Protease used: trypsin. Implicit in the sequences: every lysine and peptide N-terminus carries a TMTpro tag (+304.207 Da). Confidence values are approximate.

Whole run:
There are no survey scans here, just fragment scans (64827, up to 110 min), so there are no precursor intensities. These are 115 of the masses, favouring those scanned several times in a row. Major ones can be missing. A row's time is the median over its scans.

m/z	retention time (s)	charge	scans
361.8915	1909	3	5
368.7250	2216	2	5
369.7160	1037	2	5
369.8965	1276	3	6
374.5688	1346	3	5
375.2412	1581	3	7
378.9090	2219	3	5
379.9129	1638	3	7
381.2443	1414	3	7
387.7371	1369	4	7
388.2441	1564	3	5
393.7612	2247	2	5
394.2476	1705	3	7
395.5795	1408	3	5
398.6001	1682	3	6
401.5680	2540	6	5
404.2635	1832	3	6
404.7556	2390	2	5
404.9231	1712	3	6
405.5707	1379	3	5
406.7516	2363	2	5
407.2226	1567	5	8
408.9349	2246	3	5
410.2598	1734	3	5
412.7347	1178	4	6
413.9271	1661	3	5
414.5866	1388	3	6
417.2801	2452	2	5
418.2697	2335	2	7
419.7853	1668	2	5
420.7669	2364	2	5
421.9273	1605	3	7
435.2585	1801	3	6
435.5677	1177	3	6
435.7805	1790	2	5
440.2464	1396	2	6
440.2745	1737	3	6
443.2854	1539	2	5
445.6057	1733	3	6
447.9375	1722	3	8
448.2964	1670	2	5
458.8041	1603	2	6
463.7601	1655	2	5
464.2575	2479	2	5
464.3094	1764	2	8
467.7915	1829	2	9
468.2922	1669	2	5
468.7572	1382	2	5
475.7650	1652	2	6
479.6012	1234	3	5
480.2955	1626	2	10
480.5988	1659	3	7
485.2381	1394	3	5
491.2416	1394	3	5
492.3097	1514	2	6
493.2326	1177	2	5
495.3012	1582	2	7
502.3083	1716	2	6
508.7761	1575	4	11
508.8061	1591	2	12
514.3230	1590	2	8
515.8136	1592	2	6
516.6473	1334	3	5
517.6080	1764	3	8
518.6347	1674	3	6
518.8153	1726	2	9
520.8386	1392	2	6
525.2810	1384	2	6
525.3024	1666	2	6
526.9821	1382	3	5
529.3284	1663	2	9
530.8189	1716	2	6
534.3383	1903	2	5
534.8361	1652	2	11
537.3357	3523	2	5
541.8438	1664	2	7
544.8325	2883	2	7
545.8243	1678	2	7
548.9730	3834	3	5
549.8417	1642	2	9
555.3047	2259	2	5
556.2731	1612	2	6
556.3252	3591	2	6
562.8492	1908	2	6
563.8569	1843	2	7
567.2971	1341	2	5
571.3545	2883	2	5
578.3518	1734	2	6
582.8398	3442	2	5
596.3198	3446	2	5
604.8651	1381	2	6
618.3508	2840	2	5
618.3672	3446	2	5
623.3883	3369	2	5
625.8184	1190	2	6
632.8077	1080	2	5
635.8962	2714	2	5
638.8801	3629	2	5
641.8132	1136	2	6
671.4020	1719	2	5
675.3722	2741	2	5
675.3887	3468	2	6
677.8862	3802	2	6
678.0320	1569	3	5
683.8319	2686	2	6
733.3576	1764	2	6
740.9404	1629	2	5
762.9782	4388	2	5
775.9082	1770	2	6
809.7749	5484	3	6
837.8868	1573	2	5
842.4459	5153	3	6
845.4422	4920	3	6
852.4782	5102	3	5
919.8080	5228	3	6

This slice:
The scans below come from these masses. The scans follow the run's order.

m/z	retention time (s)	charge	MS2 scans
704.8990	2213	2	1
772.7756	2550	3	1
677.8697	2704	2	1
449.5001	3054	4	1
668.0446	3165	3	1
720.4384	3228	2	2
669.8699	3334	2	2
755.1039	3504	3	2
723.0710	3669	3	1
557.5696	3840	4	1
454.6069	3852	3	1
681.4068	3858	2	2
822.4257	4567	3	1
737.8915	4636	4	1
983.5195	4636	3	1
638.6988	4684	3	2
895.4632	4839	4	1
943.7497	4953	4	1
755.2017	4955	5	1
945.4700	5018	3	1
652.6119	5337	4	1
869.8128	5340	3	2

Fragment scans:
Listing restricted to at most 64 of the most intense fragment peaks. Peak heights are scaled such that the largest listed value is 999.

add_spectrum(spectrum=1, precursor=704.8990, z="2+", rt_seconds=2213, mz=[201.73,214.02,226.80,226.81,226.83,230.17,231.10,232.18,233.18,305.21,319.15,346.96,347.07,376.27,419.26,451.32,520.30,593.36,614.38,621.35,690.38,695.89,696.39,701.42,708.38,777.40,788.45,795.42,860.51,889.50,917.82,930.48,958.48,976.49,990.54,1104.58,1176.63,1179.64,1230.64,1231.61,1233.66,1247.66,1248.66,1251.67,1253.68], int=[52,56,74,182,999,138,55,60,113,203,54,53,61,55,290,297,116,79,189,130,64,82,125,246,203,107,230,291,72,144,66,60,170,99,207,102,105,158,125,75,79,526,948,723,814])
Shortlist:
1) NTTSSYK (99%)
Assignments: {"y1": 451.32, "y2": 614.38, "y3": 701.42, "y4": 788.45, "y5": 889.50, "y6": 990.54, "b1": 419.26, "b2": 520.30, "b3": 621.35, "b4": 708.38, "b5": 795.42, "b6": 958.48, "b4-H2O": 690.38, "b5-H2O": 777.40, "a3": 593.36, "a6": 930.48, "precursor-H2O^2+": 695.89, "precursor-NH3^2+": 696.39, "tag ion": 305.21}

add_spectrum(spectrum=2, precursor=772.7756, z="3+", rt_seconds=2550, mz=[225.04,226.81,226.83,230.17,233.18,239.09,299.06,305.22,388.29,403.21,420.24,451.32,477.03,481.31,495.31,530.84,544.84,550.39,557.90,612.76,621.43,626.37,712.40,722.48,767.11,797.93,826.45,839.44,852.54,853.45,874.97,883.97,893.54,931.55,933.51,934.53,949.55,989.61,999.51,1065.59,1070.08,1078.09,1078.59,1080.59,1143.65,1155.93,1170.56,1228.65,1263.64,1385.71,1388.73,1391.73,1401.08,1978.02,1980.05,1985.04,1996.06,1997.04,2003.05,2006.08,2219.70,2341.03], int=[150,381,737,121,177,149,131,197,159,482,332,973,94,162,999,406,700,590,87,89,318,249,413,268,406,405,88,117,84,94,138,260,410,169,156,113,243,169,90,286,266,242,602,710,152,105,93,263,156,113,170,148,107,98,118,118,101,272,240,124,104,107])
Shortlist:
1) DKHVYGDGNTAVK (99%)
Assignments: {"y1": 451.32, "y2": 550.39, "y3": 621.43, "y4": 722.48, "y6": 893.54, "y8": 1065.59, "y9": 1228.65, "b1": 420.24, "b2": 852.54, "b3": 989.61, "b3^2+": 495.31, "b4^2+": 544.84, "b5^2+": 626.37, "b7^2+": 712.40, "b9^2+": 797.93, "b11^2+": 883.97, "b12^2+": 933.51, "b10-H2O^2+": 839.44, "b11-H2O^2+": 874.97, "precursor-NH3^3+": 767.11, "tag ion": 305.22}

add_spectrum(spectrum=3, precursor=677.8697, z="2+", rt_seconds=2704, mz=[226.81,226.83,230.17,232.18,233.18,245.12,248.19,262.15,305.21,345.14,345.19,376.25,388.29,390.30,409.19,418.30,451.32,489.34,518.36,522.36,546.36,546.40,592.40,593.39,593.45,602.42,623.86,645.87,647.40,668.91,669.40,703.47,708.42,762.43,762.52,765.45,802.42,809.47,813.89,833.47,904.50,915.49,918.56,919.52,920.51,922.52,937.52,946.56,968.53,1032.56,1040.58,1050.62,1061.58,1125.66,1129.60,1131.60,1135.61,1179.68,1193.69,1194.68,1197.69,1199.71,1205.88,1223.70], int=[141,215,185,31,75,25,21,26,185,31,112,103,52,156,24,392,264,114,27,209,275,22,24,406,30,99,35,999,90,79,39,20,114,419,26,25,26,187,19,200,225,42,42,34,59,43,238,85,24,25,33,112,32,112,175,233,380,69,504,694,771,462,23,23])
Shortlist:
1) ALITQDM(+15.99)SR (90%)
Assignments: {"y2": 262.15, "y3": 409.19, "b1": 376.25, "b2": 489.34, "b3": 602.42, "b4": 703.47, "b6": 946.56, "y2-NH3": 245.12, "y3-CH4SO": 345.19, "y8-CH4SO": 915.49, "a6": 918.56, "precursor-CH4SO^2+": 645.87, "tag ion": 305.21}
Probably co-isolated: LQTDAAK/2 at m/z 677.91, with y1 451.32, y2 522.36, b2 546.36, y3 593.39, b3 647.40, y4 708.42, b4 762.43, y5 809.47, b5 833.47, b6 904.50, y6 937.52

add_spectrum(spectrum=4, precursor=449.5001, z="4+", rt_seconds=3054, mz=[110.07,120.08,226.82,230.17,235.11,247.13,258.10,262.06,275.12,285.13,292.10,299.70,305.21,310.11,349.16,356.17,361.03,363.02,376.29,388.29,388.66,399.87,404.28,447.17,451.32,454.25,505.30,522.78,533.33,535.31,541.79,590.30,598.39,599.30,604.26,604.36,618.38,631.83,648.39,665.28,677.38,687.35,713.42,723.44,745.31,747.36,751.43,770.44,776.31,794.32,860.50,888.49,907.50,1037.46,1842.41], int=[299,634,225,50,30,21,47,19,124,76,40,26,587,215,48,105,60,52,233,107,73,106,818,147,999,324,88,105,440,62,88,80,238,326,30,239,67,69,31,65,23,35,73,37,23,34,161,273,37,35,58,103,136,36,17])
Shortlist:
1) VQ(+0.98)AFHHGDFK (99%)
Assignments: {"y1": 451.32, "y2": 598.39, "y2^2+": 299.70, "y3": 713.42, "y4": 770.44, "y5": 907.50, "y5^2+": 454.25, "y6^2+": 522.78, "y8^2+": 631.83, "b1": 404.28, "b2": 533.33, "b3": 604.36, "b4": 751.43, "b5": 888.49, "b7^2+": 541.79, "b8^2+": 599.30, "b8^3+": 399.87, "y9-H2O^2+": 687.35, "b8-H2O^2+": 590.30, "a1": 376.29, "a4": 723.44, "a5": 860.50, "internal HH-CO": 247.13, "internal HH": 275.12, "internal FH": 285.13, "internal HGD": 310.11, "internal AFH": 356.17, "internal HHGD": 447.17, "Imm-H": 110.07, "Imm-F": 120.08, "tag ion": 305.21}

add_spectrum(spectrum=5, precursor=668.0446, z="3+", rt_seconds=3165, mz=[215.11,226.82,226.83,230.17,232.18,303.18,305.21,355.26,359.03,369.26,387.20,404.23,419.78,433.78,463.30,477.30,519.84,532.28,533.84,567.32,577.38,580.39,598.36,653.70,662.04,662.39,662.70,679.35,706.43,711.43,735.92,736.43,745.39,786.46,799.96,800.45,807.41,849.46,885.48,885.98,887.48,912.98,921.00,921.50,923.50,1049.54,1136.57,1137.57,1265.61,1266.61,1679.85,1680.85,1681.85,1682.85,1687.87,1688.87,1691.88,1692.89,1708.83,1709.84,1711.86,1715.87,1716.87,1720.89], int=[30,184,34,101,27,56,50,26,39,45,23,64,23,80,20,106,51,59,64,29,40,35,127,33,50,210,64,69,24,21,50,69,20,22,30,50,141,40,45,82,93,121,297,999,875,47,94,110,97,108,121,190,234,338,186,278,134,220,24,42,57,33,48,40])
Shortlist:
1) KESIEQFQTAGR (99%)
Assignments: {"y3": 303.18, "y4": 404.23, "y5": 532.28, "y6": 679.35, "y7": 807.41, "y9": 1049.54, "y10": 1136.57, "y11": 1265.61, "b1^2+": 369.26, "b2^2+": 433.78, "b3^2+": 477.30, "b4^2+": 533.84, "b5^2+": 598.36, "b6^2+": 662.39, "b7^2+": 735.92, "b8^2+": 799.96, "y2-NH3": 215.11, "y4-NH3": 387.20, "precursor-H2O^3+": 662.04, "tag ion": 305.21, "b7^2+ 13C": 736.43, "b8^2+ 13C": 800.45, "y10 13C": 1137.57, "y11 13C": 1266.61}

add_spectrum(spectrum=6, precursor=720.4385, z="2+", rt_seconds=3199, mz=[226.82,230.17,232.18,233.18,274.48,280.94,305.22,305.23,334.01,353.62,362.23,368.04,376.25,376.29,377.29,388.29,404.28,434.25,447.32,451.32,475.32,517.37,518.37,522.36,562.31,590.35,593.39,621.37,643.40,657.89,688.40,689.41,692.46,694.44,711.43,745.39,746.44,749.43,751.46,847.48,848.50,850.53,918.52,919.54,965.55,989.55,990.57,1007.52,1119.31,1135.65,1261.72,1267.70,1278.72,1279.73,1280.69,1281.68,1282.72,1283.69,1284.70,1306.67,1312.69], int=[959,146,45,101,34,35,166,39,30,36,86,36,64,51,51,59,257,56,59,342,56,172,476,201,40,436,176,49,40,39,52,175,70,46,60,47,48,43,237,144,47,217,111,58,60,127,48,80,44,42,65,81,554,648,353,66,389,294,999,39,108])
Shortlist:
1) GLDVGTAAK (99%)
Assignments: {"y1": 451.32, "y2": 522.36, "y3": 593.39, "y4": 694.44, "y5": 751.46, "y6": 850.53, "y7": 965.55, "b1": 362.23, "b2": 475.32, "b3": 590.35, "b4": 689.41, "b5": 746.44, "b6": 847.48, "b7": 918.52, "b8": 989.55, "a2": 447.32, "precursor-H2O^2+": 711.43, "tag ion": 305.22}

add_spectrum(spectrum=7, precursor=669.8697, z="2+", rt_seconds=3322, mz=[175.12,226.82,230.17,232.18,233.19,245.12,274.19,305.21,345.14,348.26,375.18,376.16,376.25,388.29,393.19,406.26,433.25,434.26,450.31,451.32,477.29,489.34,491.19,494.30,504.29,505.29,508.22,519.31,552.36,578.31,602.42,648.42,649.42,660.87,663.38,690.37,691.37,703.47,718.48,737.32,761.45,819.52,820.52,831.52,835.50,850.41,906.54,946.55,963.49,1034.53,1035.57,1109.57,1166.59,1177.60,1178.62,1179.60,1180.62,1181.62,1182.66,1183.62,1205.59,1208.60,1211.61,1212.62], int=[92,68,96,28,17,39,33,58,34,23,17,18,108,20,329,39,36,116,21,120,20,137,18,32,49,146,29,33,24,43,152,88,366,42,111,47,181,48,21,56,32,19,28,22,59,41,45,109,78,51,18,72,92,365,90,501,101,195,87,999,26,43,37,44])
Against scan 3, this peptide measures about 16.00 Da lighter. Shared peaks include that scan's b1, b2, b3, b4 and b6. Moved by the same mass: that scan's y3 to 393.19.
Shortlist:
1) ALITQDMSR (99%)
Assignments: {"y1": 175.12, "y3": 393.19, "y4": 508.22, "y6": 737.32, "y7": 850.41, "y8": 963.49, "b1": 376.25, "b2": 489.34, "b3": 602.42, "b4": 703.47, "b5": 831.52, "b6": 946.55, "y2-NH3": 245.12, "y3-H2O": 375.18, "y3-NH3": 376.16, "y4-NH3": 491.19, "a1": 348.26, "precursor-H2O^2+": 660.87, "internal TQD": 345.14, "tag ion": 305.21}

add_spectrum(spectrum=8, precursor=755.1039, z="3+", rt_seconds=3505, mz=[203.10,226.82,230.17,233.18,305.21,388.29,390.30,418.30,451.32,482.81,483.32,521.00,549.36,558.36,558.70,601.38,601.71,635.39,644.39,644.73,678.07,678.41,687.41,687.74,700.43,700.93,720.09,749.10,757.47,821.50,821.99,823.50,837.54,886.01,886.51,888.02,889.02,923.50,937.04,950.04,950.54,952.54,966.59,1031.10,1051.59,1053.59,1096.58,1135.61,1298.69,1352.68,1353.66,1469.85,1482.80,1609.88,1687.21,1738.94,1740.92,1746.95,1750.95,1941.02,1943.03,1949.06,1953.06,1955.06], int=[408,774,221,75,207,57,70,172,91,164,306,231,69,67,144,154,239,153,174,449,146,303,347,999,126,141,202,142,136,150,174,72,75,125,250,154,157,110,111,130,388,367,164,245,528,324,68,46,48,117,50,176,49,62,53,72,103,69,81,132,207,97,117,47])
Shortlist:
1) IKDYKIEEEPS (99%)
Assignments: {"y2": 203.10, "y7": 1135.61, "y8": 1298.69, "y10^2+": 923.50, "b1": 418.30, "b3^2+": 483.32, "b6^2+": 837.54, "b8^2+": 966.59, "b9^2+": 1031.10, "a1": 390.30, "precursor-H2O^3+": 749.10, "tag ion": 305.21}

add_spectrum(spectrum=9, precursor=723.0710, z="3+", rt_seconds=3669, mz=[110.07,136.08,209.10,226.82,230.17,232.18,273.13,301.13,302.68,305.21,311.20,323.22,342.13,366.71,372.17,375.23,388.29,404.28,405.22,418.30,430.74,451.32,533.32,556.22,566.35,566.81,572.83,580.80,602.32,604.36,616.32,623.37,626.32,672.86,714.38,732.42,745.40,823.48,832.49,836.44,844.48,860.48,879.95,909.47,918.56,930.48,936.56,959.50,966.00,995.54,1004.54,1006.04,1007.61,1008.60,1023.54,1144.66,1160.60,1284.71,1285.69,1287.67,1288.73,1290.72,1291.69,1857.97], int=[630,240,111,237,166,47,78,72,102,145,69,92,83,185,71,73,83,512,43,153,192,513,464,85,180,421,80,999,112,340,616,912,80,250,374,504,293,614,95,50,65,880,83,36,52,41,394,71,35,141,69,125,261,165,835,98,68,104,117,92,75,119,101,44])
Shortlist:
1) LDAQQYHALTVGDK (99%)
Assignments: {"y1": 451.32, "y2": 566.35, "y3": 623.37, "y5": 823.48, "y6": 936.56, "y8": 1144.66, "y8^2+": 572.83, "b1": 418.30, "b2": 533.32, "b3": 604.36, "b4": 732.42, "b5": 860.48, "b6": 1023.54, "b7": 1160.60, "b7^2+": 580.80, "b8^2+": 616.32, "b9^2+": 672.86, "y6-H2O": 918.56, "b10-H2O^2+": 714.38, "a5": 832.49, "a6": 995.54, "internal HA": 209.10, "internal YH-CO": 273.13, "internal YH": 301.13, "internal YHA": 372.17, "Imm-H": 110.07, "Imm-Y": 136.08, "tag ion": 305.21}

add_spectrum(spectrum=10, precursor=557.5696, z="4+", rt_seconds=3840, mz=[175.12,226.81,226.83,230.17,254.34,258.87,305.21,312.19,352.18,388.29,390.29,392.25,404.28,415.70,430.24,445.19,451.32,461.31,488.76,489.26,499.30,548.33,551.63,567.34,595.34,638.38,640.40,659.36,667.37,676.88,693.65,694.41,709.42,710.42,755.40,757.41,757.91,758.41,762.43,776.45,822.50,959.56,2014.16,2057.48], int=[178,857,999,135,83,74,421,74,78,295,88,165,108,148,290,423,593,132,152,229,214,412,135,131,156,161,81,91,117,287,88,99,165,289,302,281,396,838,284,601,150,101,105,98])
Shortlist:
1) SVGLDVYEKEPLNR (99%)
Assignments: {"y1": 175.12, "y4": 499.30, "y7^2+": 595.34, "y8^2+": 676.88, "b1": 392.25, "b3": 548.33, "b5": 776.45, "tag ion": 305.21}

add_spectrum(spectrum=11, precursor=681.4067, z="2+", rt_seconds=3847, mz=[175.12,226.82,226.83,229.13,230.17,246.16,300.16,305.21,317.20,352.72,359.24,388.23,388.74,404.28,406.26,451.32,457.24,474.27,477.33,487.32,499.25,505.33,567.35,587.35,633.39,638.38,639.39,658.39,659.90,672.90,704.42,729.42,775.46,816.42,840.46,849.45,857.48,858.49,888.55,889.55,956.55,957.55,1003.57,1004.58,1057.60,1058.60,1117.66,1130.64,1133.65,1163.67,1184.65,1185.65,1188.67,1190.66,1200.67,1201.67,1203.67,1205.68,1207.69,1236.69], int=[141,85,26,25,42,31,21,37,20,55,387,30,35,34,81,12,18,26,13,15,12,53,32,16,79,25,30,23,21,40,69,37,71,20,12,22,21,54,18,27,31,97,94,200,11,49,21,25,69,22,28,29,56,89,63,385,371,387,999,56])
Shortlist:
1) TVQAALDIAR (99%)
Assignments: {"y1": 175.12, "y2": 246.16, "y3": 359.24, "y4": 474.27, "y5": 587.35, "y6": 658.39, "y7": 729.42, "y8": 857.48, "y9": 956.55, "b1": 406.26, "b2": 505.33, "b3": 633.39, "b4": 704.42, "b5": 775.46, "b6": 888.55, "b7": 1003.57, "y2-NH3": 229.13, "y4-NH3": 457.24, "y8-NH3": 840.46, "b2-H2O": 487.32, "a2": 477.33, "internal ALD": 300.16, "tag ion": 305.21}

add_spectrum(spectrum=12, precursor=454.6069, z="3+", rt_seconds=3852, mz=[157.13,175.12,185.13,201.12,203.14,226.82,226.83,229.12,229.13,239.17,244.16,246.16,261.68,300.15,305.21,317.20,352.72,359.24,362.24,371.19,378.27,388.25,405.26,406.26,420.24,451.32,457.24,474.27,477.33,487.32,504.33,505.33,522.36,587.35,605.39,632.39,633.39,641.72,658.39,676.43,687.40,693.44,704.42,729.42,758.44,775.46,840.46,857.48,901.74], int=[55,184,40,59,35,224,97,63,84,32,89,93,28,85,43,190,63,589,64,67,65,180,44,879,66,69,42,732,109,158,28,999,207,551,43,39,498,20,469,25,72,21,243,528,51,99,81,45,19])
Same neutral mass as scan 11, at another charge and at about the same time. Recurring here: scan 11's y1, y2, y3, y4, y5, y6, y7 and y8.
Shortlist:
1) TVQAALDIAR (99%)
Assignments: {"y1": 175.12, "y2": 246.16, "y3": 359.24, "y4": 474.27, "y5": 587.35, "y6": 658.39, "y7": 729.42, "y8": 857.48, "b1": 406.26, "b2": 505.33, "b3": 633.39, "b4": 704.42, "b5": 775.46, "y2-NH3": 229.13, "y4-NH3": 457.24, "y8-NH3": 840.46, "y8-H2O^2+": 420.24, "b2-H2O": 487.32, "b4-NH3": 687.40, "b5-NH3": 758.44, "a1": 378.27, "a2": 477.33, "a3": 605.39, "a4": 676.43, "internal AL-CO": 157.13, "internal AL": 185.13, "internal LD-CO": 201.12, "internal LD": 229.12, "internal ALD": 300.15, "internal AALD": 371.19, "tag ion": 305.21}

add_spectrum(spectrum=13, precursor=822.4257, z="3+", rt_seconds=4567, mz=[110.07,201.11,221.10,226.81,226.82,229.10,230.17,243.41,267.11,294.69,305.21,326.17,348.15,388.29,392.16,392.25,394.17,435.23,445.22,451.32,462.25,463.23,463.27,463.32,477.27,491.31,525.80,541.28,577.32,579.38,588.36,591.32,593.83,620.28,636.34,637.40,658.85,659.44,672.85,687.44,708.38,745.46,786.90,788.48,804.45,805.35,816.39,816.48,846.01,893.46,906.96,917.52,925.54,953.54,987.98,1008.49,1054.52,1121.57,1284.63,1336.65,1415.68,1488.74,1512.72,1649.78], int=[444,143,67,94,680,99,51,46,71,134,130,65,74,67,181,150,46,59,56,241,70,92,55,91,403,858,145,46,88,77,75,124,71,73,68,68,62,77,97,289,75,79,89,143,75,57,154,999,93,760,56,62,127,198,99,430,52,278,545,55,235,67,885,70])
Shortlist:
1) SVPVQ(+0.98)HPMYIDGQFVTWR (99%)
Assignments: {"y3": 462.25, "y5": 708.38, "y7": 893.46, "y8": 1008.49, "y9": 1121.57, "y10": 1284.63, "y11": 1415.68, "y12": 1512.72, "y13": 1649.78, "y16^2+": 987.98, "b1": 392.25, "b2": 491.31, "b3": 588.36, "b4": 687.44, "b5": 816.48, "b6": 953.54, "b6^2+": 477.27, "b7^2+": 525.80, "b8^2+": 591.32, "b9^2+": 672.85, "b11^2+": 786.90, "y3-NH3": 445.22, "y13-H2O^2+": 816.39, "a2": 463.32, "a4": 659.44, "a5": 788.48, "a6": 925.54, "internal PM-CO": 201.11, "internal PM": 229.10, "internal Q(+0.98)H": 267.11, "internal PVQ(+0.98)": 326.17, "internal PMY": 392.16, "internal PVQ(+0.98)H": 463.23, "internal PMYID": 620.28, "Imm-H": 110.07, "tag ion": 305.21}

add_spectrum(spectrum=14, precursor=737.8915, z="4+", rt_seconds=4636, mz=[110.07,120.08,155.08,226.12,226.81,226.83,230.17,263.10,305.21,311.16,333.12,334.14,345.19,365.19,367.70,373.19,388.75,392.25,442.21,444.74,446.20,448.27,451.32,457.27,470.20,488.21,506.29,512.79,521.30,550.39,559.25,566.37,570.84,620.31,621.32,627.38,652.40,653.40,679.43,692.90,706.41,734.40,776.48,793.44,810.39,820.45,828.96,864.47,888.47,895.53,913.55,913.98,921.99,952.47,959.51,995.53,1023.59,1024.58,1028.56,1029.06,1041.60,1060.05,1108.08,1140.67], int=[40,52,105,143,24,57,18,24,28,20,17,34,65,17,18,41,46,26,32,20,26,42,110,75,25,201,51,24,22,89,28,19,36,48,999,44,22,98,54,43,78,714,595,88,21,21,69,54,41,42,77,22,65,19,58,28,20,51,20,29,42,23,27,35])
Shortlist:
1) SNDIPGAFDAANSMLVQHPEVK (99%)
Assignments: {"y1": 451.32, "y2": 550.39, "y3": 679.43, "y4": 776.48, "y4^2+": 388.75, "y5": 913.55, "y5^2+": 457.27, "y6": 1041.60, "y6^2+": 521.30, "y7": 1140.67, "y7^2+": 570.84, "y8^2+": 627.38, "y9^2+": 692.90, "y11^2+": 793.44, "y12^2+": 828.96, "y13^2+": 864.47, "y14^2+": 921.99, "y15^2+": 995.53, "y18^2+": 1108.08, "b1": 392.25, "b2": 506.29, "b3": 621.32, "b4": 734.40, "b6": 888.47, "b7": 959.51, "y5-H2O": 895.53, "y5-H2O^2+": 448.27, "y6-H2O": 1023.59, "y6-NH3": 1024.58, "y6-NH3^2+": 512.79, "y12-NH3^2+": 820.45, "a4": 706.41, "internal PG": 155.08, "internal PGA": 226.12, "internal FD": 263.10, "internal NSM": 333.12, "internal AFD": 334.14, "internal VQH": 365.19, "internal PGAF": 373.19, "internal NSML": 446.20, "internal PGAFD": 488.21, "internal PGAFDA": 559.25, "Imm-H": 110.07, "Imm-F": 120.08, "tag ion": 305.21}

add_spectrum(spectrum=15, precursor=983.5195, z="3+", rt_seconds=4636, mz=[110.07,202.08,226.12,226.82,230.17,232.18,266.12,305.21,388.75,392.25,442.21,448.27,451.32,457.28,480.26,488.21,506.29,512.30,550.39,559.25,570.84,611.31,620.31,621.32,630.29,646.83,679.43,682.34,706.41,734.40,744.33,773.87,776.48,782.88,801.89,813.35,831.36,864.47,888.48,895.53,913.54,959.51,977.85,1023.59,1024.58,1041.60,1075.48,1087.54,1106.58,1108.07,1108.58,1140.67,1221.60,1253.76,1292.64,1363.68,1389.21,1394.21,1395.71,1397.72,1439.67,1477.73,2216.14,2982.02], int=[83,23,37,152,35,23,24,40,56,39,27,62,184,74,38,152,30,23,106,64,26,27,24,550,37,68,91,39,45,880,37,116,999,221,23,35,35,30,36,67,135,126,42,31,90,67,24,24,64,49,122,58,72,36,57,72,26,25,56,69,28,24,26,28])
The same neutral mass as scan 14, at another charge and at about the same time. Shared peaks include that scan's y4^2+, y5, y5^2+, y6, y7, y7^2+, y13^2+ and y18^2+.
Shortlist:
1) SNDIPGAFDAANSMLVQHPEVK (99%)
Assignments: {"y1": 451.32, "y2": 550.39, "y3": 679.43, "y4": 776.48, "y4^2+": 388.75, "y5": 913.54, "y5^2+": 457.28, "y6": 1041.60, "y7": 1140.67, "y7^2+": 570.84, "y8": 1253.76, "y13^2+": 864.47, "y18^2+": 1108.07, "b1": 392.25, "b2": 506.29, "b3": 621.32, "b4": 734.40, "b6": 888.48, "b7": 959.51, "b8": 1106.58, "b9": 1221.60, "b10": 1292.64, "b11": 1363.68, "b12": 1477.73, "y5-H2O": 895.53, "y5-H2O^2+": 448.27, "y6-H2O": 1023.59, "y6-NH3": 1024.58, "y6-H2O^2+": 512.30, "a4": 706.41, "precursor-NH3^3+": 977.85, "internal NS": 202.08, "internal PGA": 226.12, "internal QH": 266.12, "internal PGAFD": 488.21, "internal PGAFDA": 559.25, "Imm-H": 110.07, "tag ion": 305.21, "y18^2+ 13C": 1108.58}

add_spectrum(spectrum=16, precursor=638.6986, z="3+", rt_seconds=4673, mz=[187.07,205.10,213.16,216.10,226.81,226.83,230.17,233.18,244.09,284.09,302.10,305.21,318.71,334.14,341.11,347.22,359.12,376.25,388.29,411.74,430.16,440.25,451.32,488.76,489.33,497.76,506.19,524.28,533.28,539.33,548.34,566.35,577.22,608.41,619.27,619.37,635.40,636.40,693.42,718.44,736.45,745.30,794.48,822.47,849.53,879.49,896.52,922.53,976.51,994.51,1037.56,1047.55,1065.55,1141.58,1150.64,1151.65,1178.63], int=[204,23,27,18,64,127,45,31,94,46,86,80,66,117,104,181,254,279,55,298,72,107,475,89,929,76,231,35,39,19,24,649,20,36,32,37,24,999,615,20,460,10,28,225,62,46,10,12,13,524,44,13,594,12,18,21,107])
Shortlist:
1) AIFGEGDALVADK (99%)
Assignments: {"y1": 451.32, "y2": 566.35, "y4": 736.45, "y5": 849.53, "b1": 376.25, "b2": 489.33, "b3": 636.40, "b4": 693.42, "b5": 822.47, "b6": 879.49, "b7": 994.51, "b8": 1065.55, "b9": 1178.63, "y2-H2O": 548.34, "y3-H2O": 619.37, "y4-H2O": 718.44, "b7-H2O": 976.51, "b8-H2O": 1047.55, "a3": 608.41, "a5": 794.48, "a8": 1037.56, "a9": 1150.64, "internal GE": 187.07, "internal FG": 205.10, "internal LV": 213.16, "internal GEG": 244.09, "internal EGD-H2O": 284.09, "internal EGD": 302.10, "internal FGE": 334.14, "internal GEGD": 359.12, "tag ion": 305.21, "a9 13C": 1151.65}

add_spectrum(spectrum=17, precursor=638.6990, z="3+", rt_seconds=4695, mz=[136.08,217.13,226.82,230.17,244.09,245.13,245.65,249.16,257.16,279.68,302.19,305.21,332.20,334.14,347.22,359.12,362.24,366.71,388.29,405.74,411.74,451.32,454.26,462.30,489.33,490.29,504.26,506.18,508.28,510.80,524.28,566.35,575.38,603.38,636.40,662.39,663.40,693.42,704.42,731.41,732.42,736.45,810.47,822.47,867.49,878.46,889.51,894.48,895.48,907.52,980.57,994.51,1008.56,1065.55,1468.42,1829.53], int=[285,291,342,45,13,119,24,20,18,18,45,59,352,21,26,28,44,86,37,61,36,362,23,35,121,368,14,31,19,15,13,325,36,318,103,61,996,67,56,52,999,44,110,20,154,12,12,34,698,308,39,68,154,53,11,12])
The same precursor as scan 16 and at about the same time. The peaks in common include scan 16's b3, b4, b5, b7, b8, y1, y2 and y4.
Shortlist:
1) AIFGEGDALVADK (99%)
Assignments: {"y1": 451.32, "y2": 566.35, "y4": 736.45, "b2": 489.33, "b3": 636.40, "b4": 693.42, "b5": 822.47, "b7": 994.51, "b8": 1065.55, "tag ion": 305.21}
Probably co-isolated: GQIEYIPFPDK/3 at m/z 639.03, with b2 490.29, b3 603.38, y3 663.40, b4 732.42, y4 810.47, b5 895.48, y5 907.52, b6 1008.56

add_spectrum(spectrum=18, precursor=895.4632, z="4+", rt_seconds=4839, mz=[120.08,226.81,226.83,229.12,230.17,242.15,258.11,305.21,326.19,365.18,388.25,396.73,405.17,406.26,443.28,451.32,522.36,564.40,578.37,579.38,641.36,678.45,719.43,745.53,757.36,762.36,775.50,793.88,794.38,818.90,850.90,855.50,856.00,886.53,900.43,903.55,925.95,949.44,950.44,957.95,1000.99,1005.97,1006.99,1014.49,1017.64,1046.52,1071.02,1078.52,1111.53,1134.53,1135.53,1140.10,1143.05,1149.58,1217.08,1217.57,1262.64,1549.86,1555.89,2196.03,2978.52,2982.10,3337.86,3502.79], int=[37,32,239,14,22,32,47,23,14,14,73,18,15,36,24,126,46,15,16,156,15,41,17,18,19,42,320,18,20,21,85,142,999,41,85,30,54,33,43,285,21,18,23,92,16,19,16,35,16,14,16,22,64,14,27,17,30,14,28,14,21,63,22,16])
Shortlist:
1) M(+15.99)NIINGGEHADNNVDIQEFMIQPVGAK (99%)
Assignments: {"y1": 451.32, "y2": 522.36, "y3": 579.38, "y4": 678.45, "y5": 775.50, "y5^2+": 388.25, "y6": 903.55, "b8": 1149.58, "b12^2+": 793.88, "b13^2+": 850.90, "b14^2+": 900.43, "b15^2+": 957.95, "b16^2+": 1014.49, "b17^2+": 1078.52, "b18^2+": 1143.05, "y6-NH3": 886.53, "b15-NH3^2+": 949.44, "b16-NH3^2+": 1005.97, "b18-NH3^2+": 1134.53, "internal DI": 229.12, "internal IQ": 242.15, "internal QE": 258.11, "internal QEF": 405.17, "Imm-F": 120.08, "tag ion": 305.21, "b12^2+ 13C": 794.38}

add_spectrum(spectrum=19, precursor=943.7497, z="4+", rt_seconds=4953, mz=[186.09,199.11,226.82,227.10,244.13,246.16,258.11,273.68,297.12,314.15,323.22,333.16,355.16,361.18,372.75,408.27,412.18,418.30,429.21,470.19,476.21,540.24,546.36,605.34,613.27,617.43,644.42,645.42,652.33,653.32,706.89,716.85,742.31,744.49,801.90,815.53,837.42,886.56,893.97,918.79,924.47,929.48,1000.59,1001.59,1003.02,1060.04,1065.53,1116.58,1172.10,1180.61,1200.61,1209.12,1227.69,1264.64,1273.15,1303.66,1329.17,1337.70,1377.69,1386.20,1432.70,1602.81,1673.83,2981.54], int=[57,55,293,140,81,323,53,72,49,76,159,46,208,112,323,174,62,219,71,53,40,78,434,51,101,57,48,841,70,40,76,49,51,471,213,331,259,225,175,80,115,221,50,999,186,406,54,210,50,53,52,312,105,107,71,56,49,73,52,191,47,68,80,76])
Shortlist:
1) IQVVAADPEQGQINFALAGLEKEEHDDAR (99%)
Assignments: {"y2": 246.16, "y3": 361.18, "y4": 476.21, "y5": 613.27, "y6": 742.31, "y8": 1303.66, "y8^2+": 652.33, "y9": 1432.70, "y9^2+": 716.85, "y11": 1602.81, "y11^2+": 801.90, "y12": 1673.83, "y12^2+": 837.42, "y13^2+": 893.97, "y14^2+": 929.48, "y15^2+": 1003.02, "y16^2+": 1060.04, "y17^2+": 1116.58, "y18^2+": 1180.61, "y19^2+": 1209.12, "y20^2+": 1273.15, "y22^2+": 1386.20, "y22^3+": 924.47, "b1": 418.30, "b2": 546.36, "b3": 645.42, "b4": 744.49, "b5": 815.53, "b6": 886.56, "b7": 1001.59, "b9": 1227.69, "y18-NH3^2+": 1172.10, "y19-NH3^2+": 1200.61, "y20-NH3^2+": 1264.64, "y22-NH3^2+": 1377.69, "a3": 617.43, "internal QG": 186.09, "internal PE-CO": 199.11, "internal PE": 227.10, "internal EQ": 258.11, "internal QGQ": 314.15, "internal NFA": 333.16, "internal PEQ": 355.16, "internal PEQG": 412.18, "internal DPEQ": 470.19, "internal PEQGQ": 540.24, "internal PEQGQI": 653.32}

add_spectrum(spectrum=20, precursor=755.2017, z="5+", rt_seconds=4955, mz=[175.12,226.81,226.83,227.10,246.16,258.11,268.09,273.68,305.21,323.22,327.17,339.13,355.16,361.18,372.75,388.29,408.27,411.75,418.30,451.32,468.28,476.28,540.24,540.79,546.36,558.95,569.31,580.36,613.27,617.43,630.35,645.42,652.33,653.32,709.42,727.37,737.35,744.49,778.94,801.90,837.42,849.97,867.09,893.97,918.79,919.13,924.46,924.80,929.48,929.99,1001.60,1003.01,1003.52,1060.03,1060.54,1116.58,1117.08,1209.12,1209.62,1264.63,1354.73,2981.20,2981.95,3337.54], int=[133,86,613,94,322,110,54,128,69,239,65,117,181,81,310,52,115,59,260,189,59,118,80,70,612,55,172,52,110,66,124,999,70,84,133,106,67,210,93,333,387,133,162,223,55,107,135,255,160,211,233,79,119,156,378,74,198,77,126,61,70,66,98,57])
Same neutral mass as scan 19, at another charge and at about the same time. The peaks in common include scan 19's y12^2+, y13^2+, y14^2+, y15^2+, y16^2+, y17^2+, y19^2+ and y22^3+.
Shortlist:
1) IQVVAADPEQGQINFALAGLEKEEHDDAR (99%)
Assignments: {"y1": 175.12, "y2": 246.16, "y3": 361.18, "y5": 613.27, "y8^2+": 652.33, "y11^2+": 801.90, "y12^2+": 837.42, "y13^2+": 893.97, "y14^2+": 929.48, "y15^2+": 1003.01, "y16^2+": 1060.03, "y17^2+": 1116.58, "y19^2+": 1209.12, "y22^3+": 924.46, "b1": 418.30, "b2": 546.36, "b3": 645.42, "b4": 744.49, "b7": 1001.60, "y20-NH3^2+": 1264.63, "a3": 617.43, "internal PE": 227.10, "internal EQ": 258.11, "internal PEQ": 355.16, "internal PEQGQ": 540.24, "internal PEQGQI": 653.32, "tag ion": 305.21, "y22^3+ 13C": 924.80, "y14^2+ 13C": 929.99, "y15^2+ 13C": 1003.52, "y16^2+ 13C": 1060.54, "y19^2+ 13C": 1209.62}

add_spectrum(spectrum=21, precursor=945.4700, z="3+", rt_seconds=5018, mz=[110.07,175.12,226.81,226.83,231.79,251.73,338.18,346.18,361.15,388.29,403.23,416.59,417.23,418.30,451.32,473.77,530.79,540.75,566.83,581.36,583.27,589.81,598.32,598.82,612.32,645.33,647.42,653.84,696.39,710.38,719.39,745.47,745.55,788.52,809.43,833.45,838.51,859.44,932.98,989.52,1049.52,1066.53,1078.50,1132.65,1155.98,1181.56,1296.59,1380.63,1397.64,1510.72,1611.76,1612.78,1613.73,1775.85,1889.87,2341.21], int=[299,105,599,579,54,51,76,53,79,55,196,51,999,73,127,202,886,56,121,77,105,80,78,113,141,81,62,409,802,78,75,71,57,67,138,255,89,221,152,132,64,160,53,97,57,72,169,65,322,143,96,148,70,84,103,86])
Shortlist:
1) LYDHLNYTLTDDQELINMYR (99%)
Assignments: {"y1": 175.12, "y2": 338.18, "y4": 583.27, "y6": 809.43, "y8": 1066.53, "y9": 1181.56, "y10": 1296.59, "y11": 1397.64, "y12": 1510.72, "y13": 1611.76, "b1": 418.30, "b2": 581.36, "b3": 696.39, "b4": 833.45, "b4^2+": 417.23, "b5^2+": 473.77, "b6^2+": 530.79, "b7^2+": 612.32, "b9^2+": 719.39, "b8-H2O^2+": 653.84, "b9-H2O^2+": 710.38, "Imm-H": 110.07, "y13 13C": 1612.78}

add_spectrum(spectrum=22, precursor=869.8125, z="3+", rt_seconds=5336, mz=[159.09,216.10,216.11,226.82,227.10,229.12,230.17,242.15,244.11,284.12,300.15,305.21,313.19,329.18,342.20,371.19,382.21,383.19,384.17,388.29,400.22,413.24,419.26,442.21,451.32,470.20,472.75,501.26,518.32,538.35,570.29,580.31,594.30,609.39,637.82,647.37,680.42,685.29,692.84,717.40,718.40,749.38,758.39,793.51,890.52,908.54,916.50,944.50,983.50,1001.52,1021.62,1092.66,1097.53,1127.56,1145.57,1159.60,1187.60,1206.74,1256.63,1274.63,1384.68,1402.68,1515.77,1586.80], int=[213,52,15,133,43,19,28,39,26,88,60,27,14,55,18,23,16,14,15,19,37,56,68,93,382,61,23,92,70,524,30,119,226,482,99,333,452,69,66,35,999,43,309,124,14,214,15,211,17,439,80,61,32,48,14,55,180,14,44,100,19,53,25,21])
Shortlist:
1) NVEAPEGWSQLAIDIAASK (99%)
Assignments: {"y1": 451.32, "y2": 538.35, "y3": 609.39, "y4": 680.42, "y5": 793.51, "y6": 908.54, "y7": 1021.62, "y8": 1092.66, "b1": 419.26, "b2": 518.32, "b3": 647.37, "b4": 718.40, "b6": 944.50, "b7": 1001.52, "b8": 1187.60, "b9": 1274.63, "b10": 1402.68, "b11": 1515.77, "b12": 1586.80, "y6-H2O": 890.52, "b7-H2O": 983.50, "b9-H2O": 1256.63, "b10-H2O": 1384.68, "a6": 916.50, "a8": 1159.60, "internal SQ": 216.10, "internal GW-CO": 216.11, "internal PE": 227.10, "internal VE": 229.12, "internal QL": 242.15, "internal GW": 244.11, "internal PEG": 284.12, "internal VEA": 300.15, "internal QLA": 313.19, "internal SQL": 329.18, "internal IDI": 342.20, "internal DIAA": 371.19, "internal SQLA": 400.22, "internal LAID": 413.24, "internal PEGW": 470.20, "internal PEGWSQ": 685.29, "Imm-W": 159.09, "tag ion": 305.21}

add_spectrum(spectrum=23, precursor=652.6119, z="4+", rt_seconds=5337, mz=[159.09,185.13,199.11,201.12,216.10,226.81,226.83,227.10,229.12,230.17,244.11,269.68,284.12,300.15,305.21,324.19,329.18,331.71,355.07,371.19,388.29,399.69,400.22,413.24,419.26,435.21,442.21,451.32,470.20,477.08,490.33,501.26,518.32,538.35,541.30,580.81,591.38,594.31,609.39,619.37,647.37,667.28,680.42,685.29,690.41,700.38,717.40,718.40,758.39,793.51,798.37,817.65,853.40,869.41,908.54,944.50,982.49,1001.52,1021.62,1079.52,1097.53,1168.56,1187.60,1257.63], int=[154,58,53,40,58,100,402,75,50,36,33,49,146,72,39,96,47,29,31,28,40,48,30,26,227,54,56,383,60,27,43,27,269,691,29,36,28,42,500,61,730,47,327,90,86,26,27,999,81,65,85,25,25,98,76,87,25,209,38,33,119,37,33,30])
The same neutral mass as scan 22, at another charge and at about the same time. Recurring here: that scan's b8, y1, y2, y3, y4, y5, y6 and y7.
Shortlist:
1) NVEAPEGWSQLAIDIAASK (99%)
Assignments: {"y1": 451.32, "y2": 538.35, "y2^2+": 269.68, "y3": 609.39, "y4": 680.42, "y5": 793.51, "y6": 908.54, "y7": 1021.62, "b1": 419.26, "b2": 518.32, "b3": 647.37, "b4": 718.40, "b6": 944.50, "b7": 1001.52, "b8": 1187.60, "y3-H2O": 591.38, "y4-H2O^2+": 331.71, "a2": 490.33, "a3": 619.37, "a4": 690.41, "internal LA": 185.13, "internal PE-CO": 199.11, "internal VE-CO": 201.12, "internal SQ": 216.10, "internal PE": 227.10, "internal VE": 229.12, "internal GW": 244.11, "internal PEG": 284.12, "internal VEA": 300.15, "internal SQL": 329.18, "internal DIAA": 371.19, "internal SQLA": 400.22, "internal LAID": 413.24, "internal PEGW": 470.20, "internal PEGWSQ": 685.29, "Imm-W": 159.09, "tag ion": 305.21}

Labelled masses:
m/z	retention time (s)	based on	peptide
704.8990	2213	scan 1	NTTSSYK
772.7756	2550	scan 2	DKHVYGDGNTAVK
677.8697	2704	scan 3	ALITQDM(+15.99)SR
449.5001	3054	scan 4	VQ(+0.98)AFHHGDFK
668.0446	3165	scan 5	KESIEQFQTAGR
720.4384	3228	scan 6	GLDVGTAAK
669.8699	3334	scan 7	ALITQDMSR
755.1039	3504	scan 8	IKDYKIEEEPS
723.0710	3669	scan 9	LDAQQYHALTVGDK
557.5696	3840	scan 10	SVGLDVYEKEPLNR
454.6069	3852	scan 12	TVQAALDIAR
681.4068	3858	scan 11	TVQAALDIAR
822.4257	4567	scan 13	SVPVQ(+0.98)HPMYIDGQFVTWR
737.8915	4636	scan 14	SNDIPGAFDAANSMLVQHPEVK
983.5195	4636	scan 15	SNDIPGAFDAANSMLVQHPEVK
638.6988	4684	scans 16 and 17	AIFGEGDALVADK
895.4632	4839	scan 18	M(+15.99)NIINGGEHADNNVDIQEFMIQPVGAK
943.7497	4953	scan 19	IQVVAADPEQGQINFALAGLEKEEHDDAR
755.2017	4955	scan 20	IQVVAADPEQGQINFALAGLEKEEHDDAR
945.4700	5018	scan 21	LYDHLNYTLTDDQELINMYR
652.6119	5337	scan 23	NVEAPEGWSQLAIDIAASK
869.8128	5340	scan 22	NVEAPEGWSQLAIDIAASK